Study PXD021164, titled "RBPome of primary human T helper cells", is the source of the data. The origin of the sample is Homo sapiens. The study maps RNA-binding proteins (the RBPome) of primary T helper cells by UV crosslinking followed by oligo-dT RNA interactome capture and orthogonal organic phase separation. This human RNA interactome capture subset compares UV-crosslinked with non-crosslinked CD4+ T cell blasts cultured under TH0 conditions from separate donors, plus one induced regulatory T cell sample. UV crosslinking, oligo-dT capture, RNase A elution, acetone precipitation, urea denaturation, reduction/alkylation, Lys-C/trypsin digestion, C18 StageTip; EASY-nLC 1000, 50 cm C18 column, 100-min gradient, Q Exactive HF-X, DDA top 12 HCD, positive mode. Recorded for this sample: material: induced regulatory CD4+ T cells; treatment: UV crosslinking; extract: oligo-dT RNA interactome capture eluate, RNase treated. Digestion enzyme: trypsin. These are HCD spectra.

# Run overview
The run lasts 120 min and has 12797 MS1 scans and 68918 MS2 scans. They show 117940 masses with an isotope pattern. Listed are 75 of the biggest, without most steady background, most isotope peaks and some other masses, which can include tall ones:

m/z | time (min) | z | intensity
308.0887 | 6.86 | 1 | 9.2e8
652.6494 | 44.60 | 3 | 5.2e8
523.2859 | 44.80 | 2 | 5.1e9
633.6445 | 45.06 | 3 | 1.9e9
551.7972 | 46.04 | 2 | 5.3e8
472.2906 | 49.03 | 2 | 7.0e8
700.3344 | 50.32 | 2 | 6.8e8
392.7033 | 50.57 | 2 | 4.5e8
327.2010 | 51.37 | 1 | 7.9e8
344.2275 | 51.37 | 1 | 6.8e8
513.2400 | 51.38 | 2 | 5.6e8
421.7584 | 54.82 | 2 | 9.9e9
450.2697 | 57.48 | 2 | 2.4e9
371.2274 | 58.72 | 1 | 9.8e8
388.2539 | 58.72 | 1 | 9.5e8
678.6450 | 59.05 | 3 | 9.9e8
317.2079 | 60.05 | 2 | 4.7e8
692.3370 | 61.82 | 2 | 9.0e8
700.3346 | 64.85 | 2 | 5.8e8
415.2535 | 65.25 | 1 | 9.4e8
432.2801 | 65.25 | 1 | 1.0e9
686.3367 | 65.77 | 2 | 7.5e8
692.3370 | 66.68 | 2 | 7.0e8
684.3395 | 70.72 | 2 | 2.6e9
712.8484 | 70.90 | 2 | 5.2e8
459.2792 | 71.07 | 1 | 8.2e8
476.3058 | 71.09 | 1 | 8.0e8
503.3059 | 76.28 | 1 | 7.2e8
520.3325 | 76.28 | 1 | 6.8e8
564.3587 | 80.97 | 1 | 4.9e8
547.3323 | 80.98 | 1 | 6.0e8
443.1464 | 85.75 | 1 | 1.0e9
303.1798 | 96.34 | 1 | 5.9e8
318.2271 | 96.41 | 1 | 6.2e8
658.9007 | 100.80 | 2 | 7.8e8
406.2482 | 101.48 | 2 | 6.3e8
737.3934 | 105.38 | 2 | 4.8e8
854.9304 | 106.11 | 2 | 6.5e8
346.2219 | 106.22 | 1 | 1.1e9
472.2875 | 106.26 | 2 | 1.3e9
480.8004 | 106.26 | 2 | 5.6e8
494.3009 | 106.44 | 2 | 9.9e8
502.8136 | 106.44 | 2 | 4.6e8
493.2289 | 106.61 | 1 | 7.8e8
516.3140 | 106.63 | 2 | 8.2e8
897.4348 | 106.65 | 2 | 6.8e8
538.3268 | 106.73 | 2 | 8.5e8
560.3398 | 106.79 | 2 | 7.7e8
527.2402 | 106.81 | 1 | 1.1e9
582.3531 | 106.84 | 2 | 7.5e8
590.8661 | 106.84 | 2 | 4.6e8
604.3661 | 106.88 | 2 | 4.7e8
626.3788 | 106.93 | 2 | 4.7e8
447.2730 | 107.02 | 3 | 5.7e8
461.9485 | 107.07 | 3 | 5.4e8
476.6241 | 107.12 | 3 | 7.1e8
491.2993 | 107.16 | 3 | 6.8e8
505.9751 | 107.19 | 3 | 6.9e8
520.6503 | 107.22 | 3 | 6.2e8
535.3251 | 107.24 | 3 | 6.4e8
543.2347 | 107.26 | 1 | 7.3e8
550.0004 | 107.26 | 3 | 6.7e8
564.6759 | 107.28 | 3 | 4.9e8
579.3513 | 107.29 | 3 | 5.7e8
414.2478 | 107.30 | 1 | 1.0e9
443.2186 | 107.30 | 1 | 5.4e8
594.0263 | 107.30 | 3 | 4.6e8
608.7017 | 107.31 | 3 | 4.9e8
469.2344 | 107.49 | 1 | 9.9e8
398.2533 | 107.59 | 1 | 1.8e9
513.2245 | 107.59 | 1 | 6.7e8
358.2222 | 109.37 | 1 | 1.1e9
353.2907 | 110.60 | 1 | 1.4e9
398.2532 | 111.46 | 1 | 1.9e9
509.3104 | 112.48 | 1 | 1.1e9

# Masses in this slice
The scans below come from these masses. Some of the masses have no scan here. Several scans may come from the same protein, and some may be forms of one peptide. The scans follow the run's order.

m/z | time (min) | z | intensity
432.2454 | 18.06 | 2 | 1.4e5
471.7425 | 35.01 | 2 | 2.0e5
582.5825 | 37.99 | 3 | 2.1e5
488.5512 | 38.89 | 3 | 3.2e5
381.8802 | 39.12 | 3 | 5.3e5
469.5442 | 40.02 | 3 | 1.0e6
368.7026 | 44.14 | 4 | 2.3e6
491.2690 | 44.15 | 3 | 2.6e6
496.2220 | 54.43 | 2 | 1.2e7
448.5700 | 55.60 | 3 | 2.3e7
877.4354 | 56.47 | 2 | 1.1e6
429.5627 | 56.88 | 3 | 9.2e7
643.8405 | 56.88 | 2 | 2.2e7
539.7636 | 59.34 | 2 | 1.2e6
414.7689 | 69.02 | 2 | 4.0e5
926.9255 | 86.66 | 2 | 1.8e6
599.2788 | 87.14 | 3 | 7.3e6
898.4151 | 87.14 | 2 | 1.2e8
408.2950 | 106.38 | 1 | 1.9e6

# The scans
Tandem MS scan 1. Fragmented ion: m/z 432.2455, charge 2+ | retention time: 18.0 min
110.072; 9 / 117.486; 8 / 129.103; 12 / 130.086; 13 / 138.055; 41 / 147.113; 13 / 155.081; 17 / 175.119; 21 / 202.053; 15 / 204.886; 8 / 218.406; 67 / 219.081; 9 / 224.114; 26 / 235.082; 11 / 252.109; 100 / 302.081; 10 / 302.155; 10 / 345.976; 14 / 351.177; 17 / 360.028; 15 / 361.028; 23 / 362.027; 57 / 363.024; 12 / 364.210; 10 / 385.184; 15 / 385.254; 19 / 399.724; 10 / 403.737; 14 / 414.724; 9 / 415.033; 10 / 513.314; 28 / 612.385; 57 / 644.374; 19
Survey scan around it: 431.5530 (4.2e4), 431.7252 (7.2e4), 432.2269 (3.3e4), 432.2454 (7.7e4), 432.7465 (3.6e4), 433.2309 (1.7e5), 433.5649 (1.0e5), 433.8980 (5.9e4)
What each peak is: y1 +R (175.119), y3 +PI (385.254), y4 +Q (513.314), y5 +V (612.385), y6^2 +H(+57.02) (403.737), b2 +GH(+57.02) (252.109), b3 +V (351.177), a2 (224.114), imm H (110.072)
Candidates, best first:
- GH(+57.02)VQPIR (confidence 0.85)
- (+57.02)-GHVQPIR (confidence 0.05)
Same sequence; the site is what is uncertain.

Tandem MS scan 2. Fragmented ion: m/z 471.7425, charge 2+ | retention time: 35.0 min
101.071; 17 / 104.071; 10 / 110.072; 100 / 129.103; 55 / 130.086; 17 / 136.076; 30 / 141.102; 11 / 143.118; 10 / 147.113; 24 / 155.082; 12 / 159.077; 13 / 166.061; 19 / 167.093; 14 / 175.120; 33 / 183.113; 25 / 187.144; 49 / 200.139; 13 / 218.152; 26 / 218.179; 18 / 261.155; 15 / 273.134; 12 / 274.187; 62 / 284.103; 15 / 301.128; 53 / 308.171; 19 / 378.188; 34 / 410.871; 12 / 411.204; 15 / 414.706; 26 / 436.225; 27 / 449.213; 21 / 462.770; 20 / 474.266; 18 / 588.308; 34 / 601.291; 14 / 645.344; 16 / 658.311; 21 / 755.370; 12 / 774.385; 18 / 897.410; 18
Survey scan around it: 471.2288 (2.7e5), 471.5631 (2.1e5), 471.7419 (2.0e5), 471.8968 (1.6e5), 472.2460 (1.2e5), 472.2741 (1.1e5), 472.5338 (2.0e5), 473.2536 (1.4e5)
What each peak is: y1 +R (175.120), y4 +YLH(+57.02) (645.344), y5 +E (774.385), y6^2 +P (436.225), a2 (141.102), imm H (110.072), imm Y (136.076)
Candidates, best first:
- APEYLH(+57.02)R (confidence 0.70)
- something unlisted (confidence 0.30)

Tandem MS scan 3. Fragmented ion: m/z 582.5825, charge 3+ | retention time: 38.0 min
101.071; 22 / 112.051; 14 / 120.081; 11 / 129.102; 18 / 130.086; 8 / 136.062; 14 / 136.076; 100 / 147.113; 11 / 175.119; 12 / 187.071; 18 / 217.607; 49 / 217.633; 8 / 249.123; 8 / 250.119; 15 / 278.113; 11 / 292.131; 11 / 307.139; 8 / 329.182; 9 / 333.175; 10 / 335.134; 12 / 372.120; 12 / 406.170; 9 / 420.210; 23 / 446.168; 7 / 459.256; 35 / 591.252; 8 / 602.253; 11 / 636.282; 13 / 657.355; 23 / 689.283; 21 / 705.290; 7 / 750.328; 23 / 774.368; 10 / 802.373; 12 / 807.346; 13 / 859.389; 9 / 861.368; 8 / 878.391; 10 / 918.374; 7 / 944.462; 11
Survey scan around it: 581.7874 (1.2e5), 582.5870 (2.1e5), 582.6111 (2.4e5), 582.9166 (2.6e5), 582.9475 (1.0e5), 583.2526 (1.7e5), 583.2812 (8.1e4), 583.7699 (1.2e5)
What each peak is: y1 +K (147.113), y3 +GE (333.175), y4 +S (420.210), y6 +SE (636.282), y7 +N (750.328), y8 +Q (878.391), b2 +(+57.02)-NY (335.134), b4 +QQ (591.252), b5 +N (705.290), y1-18 (129.102), y1-17 (130.086), y8-17 (861.368), b3-17 (446.168), a2 (307.139), internal-QNY (406.170), imm Q (101.071), imm Y (136.076)
Candidates, best first:
- (+57.02)-NYQQNYQNSESGEK (confidence 0.55)
- something unlisted (confidence 0.45)

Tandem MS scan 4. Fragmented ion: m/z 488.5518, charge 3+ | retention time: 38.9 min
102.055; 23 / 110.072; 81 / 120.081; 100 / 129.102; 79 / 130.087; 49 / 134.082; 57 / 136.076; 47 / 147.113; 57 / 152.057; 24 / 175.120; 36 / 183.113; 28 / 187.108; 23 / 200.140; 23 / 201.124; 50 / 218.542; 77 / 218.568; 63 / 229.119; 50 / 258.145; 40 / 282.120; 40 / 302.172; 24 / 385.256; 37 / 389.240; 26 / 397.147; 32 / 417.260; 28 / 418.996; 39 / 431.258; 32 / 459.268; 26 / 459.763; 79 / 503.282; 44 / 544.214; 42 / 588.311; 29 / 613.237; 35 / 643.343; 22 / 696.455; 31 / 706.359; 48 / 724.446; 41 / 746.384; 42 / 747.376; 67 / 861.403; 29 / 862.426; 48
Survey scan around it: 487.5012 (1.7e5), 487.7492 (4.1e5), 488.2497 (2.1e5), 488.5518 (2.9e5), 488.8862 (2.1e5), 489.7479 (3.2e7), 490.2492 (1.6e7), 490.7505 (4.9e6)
What each peak is: y1 +K (147.113), y3 +LE (389.240), y4 +N (503.282), b2 +SH(+57.02) (282.120), b3 +D (397.147), b4 +F (544.214), y1-18 (129.102), y1-17 (130.087), y2-18 (258.145), b5-18 (613.237), imm E (102.055), imm H (110.072), imm F (120.081)
Candidates, best first:
- SH(+57.02)DFSNSENLEK (confidence 0.45)
- (+57.02)-SHDFSNSENLEK (confidence 0.30)
- something unlisted (confidence 0.25)
Same sequence; the site is what is uncertain.

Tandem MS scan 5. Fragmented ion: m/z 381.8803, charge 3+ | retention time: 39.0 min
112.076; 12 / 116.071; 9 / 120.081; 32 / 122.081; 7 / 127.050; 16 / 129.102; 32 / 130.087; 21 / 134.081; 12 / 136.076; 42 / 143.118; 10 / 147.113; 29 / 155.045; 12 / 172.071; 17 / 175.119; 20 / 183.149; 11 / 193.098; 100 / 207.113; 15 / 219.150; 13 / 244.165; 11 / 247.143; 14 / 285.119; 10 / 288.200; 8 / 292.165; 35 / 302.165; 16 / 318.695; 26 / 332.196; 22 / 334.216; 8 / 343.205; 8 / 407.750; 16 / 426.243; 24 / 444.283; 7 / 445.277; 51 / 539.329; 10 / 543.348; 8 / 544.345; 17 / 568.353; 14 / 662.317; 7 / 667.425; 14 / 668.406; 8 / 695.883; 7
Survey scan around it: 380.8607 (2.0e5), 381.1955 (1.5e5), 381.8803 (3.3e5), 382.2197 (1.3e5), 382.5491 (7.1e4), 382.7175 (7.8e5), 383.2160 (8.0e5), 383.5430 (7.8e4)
What each peak is: y1 +K (147.113), y5 (568.353), y6 +V (667.425), y6^2 (334.216), y7^2 +F (407.750), b2 +GN (172.071), y1-18 (129.102), y1-17 (130.087), b2-17 (155.045), imm F (120.081)
Candidates, best first:
- GNASFVRPPAK (confidence 0.99)

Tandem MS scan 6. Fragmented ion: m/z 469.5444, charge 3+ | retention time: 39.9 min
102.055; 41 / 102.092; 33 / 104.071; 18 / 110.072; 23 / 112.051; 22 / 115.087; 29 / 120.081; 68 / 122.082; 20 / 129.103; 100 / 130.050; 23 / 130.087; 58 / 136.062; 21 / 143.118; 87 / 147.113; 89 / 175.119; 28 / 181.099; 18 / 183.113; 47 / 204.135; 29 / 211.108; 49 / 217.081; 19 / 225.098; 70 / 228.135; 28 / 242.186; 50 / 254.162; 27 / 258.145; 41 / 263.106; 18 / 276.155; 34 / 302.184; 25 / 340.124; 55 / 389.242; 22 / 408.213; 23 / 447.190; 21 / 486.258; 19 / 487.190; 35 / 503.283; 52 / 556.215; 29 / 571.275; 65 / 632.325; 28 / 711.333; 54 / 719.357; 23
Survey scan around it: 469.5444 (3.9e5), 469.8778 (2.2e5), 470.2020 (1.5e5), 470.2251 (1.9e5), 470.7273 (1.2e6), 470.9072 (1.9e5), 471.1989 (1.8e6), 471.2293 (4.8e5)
What each peak is: y1 +K (147.113), y2 +E (276.155), y3 +L (389.242), y4 +N (503.283), y5 +E (632.325), y6 +S (719.357), b2 +SH (225.098), b3 +D (340.124), b4 +F (487.190), y1-18 (129.103), y1-17 (130.087), y2-18 (258.145), y4-17 (486.258), b5-18 (556.215), internal-SE (217.081), internal-NL (228.135), imm E (102.055), imm H (110.072), imm F (120.081)
Candidates, best first:
- SHDFSNSENLEK (confidence 0.99)

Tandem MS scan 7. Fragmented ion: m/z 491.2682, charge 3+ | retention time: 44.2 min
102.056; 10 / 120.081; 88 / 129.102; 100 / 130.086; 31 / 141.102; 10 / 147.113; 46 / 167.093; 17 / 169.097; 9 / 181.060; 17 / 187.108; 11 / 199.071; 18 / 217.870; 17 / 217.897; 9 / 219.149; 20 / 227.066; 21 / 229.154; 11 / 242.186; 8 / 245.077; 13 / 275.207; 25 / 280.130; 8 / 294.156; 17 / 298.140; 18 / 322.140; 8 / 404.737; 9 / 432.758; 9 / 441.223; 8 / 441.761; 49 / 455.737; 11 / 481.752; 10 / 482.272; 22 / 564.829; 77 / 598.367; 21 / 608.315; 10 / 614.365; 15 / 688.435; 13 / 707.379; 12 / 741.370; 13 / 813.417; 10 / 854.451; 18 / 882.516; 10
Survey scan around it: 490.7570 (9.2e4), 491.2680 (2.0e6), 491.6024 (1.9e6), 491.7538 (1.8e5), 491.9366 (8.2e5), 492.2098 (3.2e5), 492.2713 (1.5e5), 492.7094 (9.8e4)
What each peak is: y1 +K (147.113), y2 +K (275.207), y6 (688.435), y7 +H(+57.02) (882.516), y7^2 (441.761), y9^2 +FV (564.829), y10^2 +V (614.365), b2 +ED (245.077), y1-18 (129.102), y1-17 (130.086), y7-18^2 (432.758), b2-18 (227.066), a1 (102.056), internal-IK (242.186), internal-VH(+57.02) (294.156), internal-FVH(+57.02) (441.223), imm F (120.081)
Candidates, best first:
- EDVFVH(+57.02)QTAIKK (confidence 0.90)

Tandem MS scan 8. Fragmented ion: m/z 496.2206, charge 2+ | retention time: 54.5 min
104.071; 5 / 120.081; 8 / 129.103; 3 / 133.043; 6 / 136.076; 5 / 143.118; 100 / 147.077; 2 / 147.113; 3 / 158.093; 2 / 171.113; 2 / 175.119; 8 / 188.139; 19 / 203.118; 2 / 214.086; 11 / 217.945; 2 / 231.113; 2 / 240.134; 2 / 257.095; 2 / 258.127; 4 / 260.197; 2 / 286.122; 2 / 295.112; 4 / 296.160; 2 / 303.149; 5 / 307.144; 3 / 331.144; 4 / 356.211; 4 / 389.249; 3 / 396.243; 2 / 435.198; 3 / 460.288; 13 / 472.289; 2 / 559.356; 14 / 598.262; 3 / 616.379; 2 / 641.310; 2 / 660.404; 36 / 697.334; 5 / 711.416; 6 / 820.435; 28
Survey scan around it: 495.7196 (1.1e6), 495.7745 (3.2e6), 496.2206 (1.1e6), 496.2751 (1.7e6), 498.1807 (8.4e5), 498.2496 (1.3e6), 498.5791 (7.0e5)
What each peak is: y1 +K (147.113), y2 +C(+57.02) (307.144), y4 +GA (435.198), y5 +Y (598.262), y6 +V (697.334), b2 +FM(+15.99) (295.112), y1-18 (129.103), b2-64 (231.113), imm F (120.081), imm C(cam) (133.043), imm Y (136.076)
Candidates, best first:
- FM(+15.99)VYGAC(+57.02)K (confidence 0.90)

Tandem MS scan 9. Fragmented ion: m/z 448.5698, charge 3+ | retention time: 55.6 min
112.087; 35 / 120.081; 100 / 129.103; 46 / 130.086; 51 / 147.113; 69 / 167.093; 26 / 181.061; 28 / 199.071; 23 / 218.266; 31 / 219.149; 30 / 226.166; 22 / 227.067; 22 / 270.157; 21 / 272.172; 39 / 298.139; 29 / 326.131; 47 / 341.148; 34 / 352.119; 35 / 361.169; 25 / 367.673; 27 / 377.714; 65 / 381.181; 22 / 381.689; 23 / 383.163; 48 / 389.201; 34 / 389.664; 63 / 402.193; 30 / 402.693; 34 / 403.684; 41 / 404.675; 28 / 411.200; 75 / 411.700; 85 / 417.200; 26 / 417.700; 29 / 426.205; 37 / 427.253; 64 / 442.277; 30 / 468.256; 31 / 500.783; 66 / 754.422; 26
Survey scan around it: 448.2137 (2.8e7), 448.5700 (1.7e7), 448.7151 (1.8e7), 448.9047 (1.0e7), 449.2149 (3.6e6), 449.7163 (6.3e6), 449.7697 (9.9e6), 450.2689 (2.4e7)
What each peak is: y1 +K (147.113), y6 (754.422), y6^2 (377.714), y7^2 +V (427.253), y8^2 +F (500.783), y1-18 (129.103), y1-17 (130.086), b2-18 (227.067), imm F (120.081)
Candidates, best first:
- EDVFVH(+57.02)QTAIK (confidence 0.35)
- something unlisted (confidence 0.65)

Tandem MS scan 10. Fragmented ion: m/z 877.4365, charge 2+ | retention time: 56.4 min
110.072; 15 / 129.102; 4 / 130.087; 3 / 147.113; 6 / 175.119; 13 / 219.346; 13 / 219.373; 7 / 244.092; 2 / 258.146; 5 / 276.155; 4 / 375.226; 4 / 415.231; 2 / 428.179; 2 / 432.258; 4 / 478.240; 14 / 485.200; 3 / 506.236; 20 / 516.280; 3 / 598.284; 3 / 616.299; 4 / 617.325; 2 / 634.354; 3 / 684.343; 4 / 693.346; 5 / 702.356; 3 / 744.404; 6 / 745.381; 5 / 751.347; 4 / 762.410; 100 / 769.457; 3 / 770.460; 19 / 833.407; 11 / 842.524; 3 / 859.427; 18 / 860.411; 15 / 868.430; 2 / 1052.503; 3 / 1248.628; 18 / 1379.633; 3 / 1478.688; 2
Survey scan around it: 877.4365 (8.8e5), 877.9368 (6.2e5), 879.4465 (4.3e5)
What each peak is: y1 +K (147.113), y2 +E (276.155), y3 +V (375.226), y7 (751.347), y10 +TTV (1052.503), y12 +PV (1248.628), y13^2 +H (693.346), b5 (506.236), b7 +PV (702.356), b14 (1379.633), y1-18 (129.102), y1-17 (130.087), y2-18 (258.146), y12-17^2 (616.299), b7-18 (684.343), a5 (478.240), parent-18^2 (868.430), imm H (110.072)
Candidates, best first:
- (-17.03)-QGTVHPVTTVSSSDVEK (confidence 0.90)

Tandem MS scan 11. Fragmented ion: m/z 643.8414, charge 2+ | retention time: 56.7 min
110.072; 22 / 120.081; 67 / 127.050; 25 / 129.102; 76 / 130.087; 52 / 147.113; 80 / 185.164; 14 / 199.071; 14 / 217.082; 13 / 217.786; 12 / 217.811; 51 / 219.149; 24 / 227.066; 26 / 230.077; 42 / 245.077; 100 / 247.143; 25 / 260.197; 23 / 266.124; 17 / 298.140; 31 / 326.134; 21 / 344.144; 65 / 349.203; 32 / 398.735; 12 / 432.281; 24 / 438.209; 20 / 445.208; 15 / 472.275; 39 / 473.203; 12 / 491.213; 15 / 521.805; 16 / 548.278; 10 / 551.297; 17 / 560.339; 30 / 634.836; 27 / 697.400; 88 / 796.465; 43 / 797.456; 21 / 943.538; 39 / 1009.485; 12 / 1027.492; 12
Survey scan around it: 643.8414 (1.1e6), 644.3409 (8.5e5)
Relative to scan 7, the neutral mass is about 185.11 Da lighter. Recurring here: scan 7's b2 and y1. Shifted by that mass, divided by the ion's charge: scan 7's y7 to 697.400 (y6 here), y7^2 to 349.203 (y6^2 here), y9^2 to 472.275 (y8^2 here), y10^2 to 521.805 (y9^2 here).
What each peak is: y1 +K (147.113), y2 +I (260.197), y4 +TA (432.281), y5 +Q (560.339), y6 +H (697.400), y6^2 (349.203), y7 +V (796.465), y7^2 (398.735), y8 +F (943.538), y8^2 (472.275), y9^2 +V (521.805), b2 +ED (245.077), b3 +V (344.144), b4 +F (491.213), b9 (1027.492), y1-18 (129.102), y1-17 (130.087), b2-18 (227.066), b3-18 (326.134), b4-18 (473.203), a2 (217.082), parent-18^2 (634.836), internal-VF-28 (219.149), internal-VF (247.143), internal-HQ (266.124), internal-HQTA (438.209), imm H (110.072), imm F (120.081)
Candidates, best first:
- EDVFVHQTAIK (confidence 0.99)

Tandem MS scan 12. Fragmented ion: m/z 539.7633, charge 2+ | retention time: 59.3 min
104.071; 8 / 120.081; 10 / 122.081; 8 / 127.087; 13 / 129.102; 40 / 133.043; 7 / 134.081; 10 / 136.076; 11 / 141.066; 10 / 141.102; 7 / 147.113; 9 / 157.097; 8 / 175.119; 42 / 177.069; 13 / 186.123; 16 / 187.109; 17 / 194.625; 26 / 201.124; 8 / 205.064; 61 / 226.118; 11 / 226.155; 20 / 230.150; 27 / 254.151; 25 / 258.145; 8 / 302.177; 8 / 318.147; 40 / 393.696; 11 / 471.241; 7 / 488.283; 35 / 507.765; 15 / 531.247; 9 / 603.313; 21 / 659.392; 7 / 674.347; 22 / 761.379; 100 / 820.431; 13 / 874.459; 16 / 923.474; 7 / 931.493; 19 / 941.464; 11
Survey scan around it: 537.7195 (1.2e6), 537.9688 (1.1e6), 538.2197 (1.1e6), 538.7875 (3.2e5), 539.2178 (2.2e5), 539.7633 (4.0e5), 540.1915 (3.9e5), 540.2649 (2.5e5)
What each peak is: y1 +R (175.119), y4 +ALE (488.283), y5 +D (603.313), y6 +A (674.347), y7 +S (761.379), y8 +L (874.459), y9 +G (931.493), b2 +M(+15.99)G (205.064), b3 +L (318.147), b2-64 (141.066), b3-64 (254.151), a2 (177.069), parent-64^2 (507.765), parent-17^2 (531.247), internal-LS (201.124), internal-GLS (258.145)
Candidates, best first:
- M(+15.99)GLSADALER (confidence 0.99)

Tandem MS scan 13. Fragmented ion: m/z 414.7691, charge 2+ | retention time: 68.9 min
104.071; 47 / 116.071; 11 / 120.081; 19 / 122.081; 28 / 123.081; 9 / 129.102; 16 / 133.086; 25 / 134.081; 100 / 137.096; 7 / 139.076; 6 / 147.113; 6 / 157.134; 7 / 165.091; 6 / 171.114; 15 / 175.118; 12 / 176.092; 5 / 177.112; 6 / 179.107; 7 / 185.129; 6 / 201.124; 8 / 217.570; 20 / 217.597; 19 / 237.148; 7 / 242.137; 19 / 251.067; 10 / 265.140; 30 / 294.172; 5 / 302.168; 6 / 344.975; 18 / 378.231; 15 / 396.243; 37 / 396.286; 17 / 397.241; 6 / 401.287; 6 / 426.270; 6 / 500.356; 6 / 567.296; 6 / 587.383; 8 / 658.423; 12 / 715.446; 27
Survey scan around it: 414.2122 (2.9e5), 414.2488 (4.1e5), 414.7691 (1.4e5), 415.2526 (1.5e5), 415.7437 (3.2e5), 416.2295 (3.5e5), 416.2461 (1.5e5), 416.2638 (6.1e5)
What each peak is: y1 +R (175.118), y3 +LL (401.287), y4 +V (500.356), y5 +S (587.383), y6 +A (658.423), y7 +G (715.446), b2 +LG (171.114)
Candidates, best first:
- LGASVLLR (confidence 0.90)

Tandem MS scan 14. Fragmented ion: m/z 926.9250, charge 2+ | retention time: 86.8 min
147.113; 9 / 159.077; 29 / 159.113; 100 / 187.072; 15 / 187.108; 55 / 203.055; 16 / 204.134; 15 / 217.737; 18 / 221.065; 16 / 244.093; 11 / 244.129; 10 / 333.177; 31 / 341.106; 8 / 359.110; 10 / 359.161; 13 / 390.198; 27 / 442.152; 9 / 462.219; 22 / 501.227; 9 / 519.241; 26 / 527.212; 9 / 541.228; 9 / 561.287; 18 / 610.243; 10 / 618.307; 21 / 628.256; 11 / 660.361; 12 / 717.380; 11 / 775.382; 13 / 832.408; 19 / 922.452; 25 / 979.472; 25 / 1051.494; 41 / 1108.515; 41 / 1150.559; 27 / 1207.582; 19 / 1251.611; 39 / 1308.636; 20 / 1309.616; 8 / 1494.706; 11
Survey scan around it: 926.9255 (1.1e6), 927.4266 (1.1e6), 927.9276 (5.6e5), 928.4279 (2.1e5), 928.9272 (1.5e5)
What each peak is: y1 +K (147.113), y2 +E(+57.02) (333.177), y3 +G (390.198), y4 +E (519.241), y5 +V (618.307), y6 +V (717.380), y7 +D (832.408), y8 +F (979.472), y9 +E (1108.515), y10 +V (1207.582), y11 +T (1308.636), y13 +GE (1494.706), b2 +SV (187.108), b3 +G (244.129), y4-18 (501.227), b6-18 (527.212), b7-18 (628.256), a2 (159.113), internal-GE-28 (159.077), internal-GE (187.072), internal-GE(+57.02) (244.093)
Candidates, best first:
- SVGDGETVEFDVVEGE(+57.02)K (confidence 0.60)
- SVGDGETVEFDVVE(+57.02)GEK (confidence 0.10)
- something unlisted (confidence 0.30)
Same sequence; the site is what is uncertain.

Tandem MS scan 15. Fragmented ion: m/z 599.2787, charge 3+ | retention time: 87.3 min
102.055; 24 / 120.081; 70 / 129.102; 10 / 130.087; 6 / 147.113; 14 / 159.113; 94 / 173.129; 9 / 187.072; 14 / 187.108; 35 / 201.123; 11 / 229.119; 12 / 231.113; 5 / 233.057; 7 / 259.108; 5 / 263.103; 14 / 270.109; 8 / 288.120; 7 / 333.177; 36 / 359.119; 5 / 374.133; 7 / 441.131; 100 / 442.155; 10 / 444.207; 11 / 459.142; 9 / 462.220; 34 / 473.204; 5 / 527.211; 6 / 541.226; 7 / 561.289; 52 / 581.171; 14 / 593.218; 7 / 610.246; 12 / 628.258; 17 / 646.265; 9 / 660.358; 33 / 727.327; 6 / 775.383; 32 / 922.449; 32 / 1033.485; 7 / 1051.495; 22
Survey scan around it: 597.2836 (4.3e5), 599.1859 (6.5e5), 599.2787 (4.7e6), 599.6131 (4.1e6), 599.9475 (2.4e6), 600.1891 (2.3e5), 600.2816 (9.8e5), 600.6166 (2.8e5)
What each peak is: y1 +K (147.113), y3 +GE (333.177), y4 +E (462.220), y5 +V (561.289), y6 +V (660.358), y7 +D (775.383), y8 +F (922.449), y9 +E (1051.495), b2 +SV (187.108), b7 (646.265), y1-18 (129.102), y1-17 (130.087), y4-18 (444.207), y9-18 (1033.485), b6-18 (527.211), b7-18 (628.258), b8-18 (727.327), a2 (159.113), internal-TV-28 (173.129), internal-GE (187.072), internal-TV (201.123), internal-VE (229.119), internal-FD (263.103), internal-GET-18 (270.109), internal-GET (288.120), internal-GDGE (359.119), imm E (102.055), imm F (120.081)
Candidates, best first:
- SVGDGETVEFDVVEGEK (confidence 0.99)

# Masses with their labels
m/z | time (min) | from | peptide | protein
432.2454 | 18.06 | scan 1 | GH(+57.02)VQPIR (site uncertain) | RPS26 (or a close relative)
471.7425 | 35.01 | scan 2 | APEYLH(+57.02)R (uncertain) | G3BP2, if the peptide is right
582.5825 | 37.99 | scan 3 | (+57.02)-NYQQNYQNSESGEK (uncertain) | YBX1, if the peptide is right
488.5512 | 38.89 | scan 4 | SH(+57.02)DFSNSENLEK (only a guess) | PARP12, if the peptide is right
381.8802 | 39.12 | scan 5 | GNASFVRPPAK | PARP12
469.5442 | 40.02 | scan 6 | SHDFSNSENLEK | PARP12
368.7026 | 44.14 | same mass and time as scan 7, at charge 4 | EDVFVH(+57.02)QTAIKK | YBX1 (or a close relative)
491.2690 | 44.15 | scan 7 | EDVFVH(+57.02)QTAIKK | YBX1 (or a close relative)
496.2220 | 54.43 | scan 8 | FM(+15.99)VYGAC(+57.02)K | PARP12
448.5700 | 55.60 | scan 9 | EDVFVH(+57.02)QTAIK (only a guess) | YBX1 (or a close relative), if the peptide is right
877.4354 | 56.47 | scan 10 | (-17.03)-QGTVHPVTTVSSSDVEK | PARP12
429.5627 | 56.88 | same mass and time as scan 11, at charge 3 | EDVFVHQTAIK | YBX1 (or a close relative)
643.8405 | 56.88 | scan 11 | EDVFVHQTAIK | YBX1 (or a close relative)
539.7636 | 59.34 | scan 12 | M(+15.99)GLSADALER | PARP12
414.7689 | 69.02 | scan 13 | LGASVLLR | CARMIL2
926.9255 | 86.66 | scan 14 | SVGDGETVEFDVVEGE(+57.02)K (uncertain) | YBX1 (or a close relative), if the peptide is right
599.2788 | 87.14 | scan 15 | SVGDGETVEFDVVEGEK | YBX1 (or a close relative)
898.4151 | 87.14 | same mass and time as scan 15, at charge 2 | SVGDGETVEFDVVEGEK | YBX1 (or a close relative)
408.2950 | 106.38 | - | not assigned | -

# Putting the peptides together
- Scans 5, 6, 8, 10 and 12: 5 peptides of Protein mono-ADP-ribosyltransferase PARP12 (PARP12, Q9H0J9). These scans cover residues 32-41, 97-104, 198-209, 394-410 and 630-640 of its 701 residues. Scan 4 may belong here too.
- Scans 7, 11 and 15: 3 peptides of Y-box-binding protein 1 (YBX1, P67809). These scans cover residues 82-93 and 102-118 of its 324 residues. Each could also come from a close relative. Scans 3, 9 and 14 may belong here too.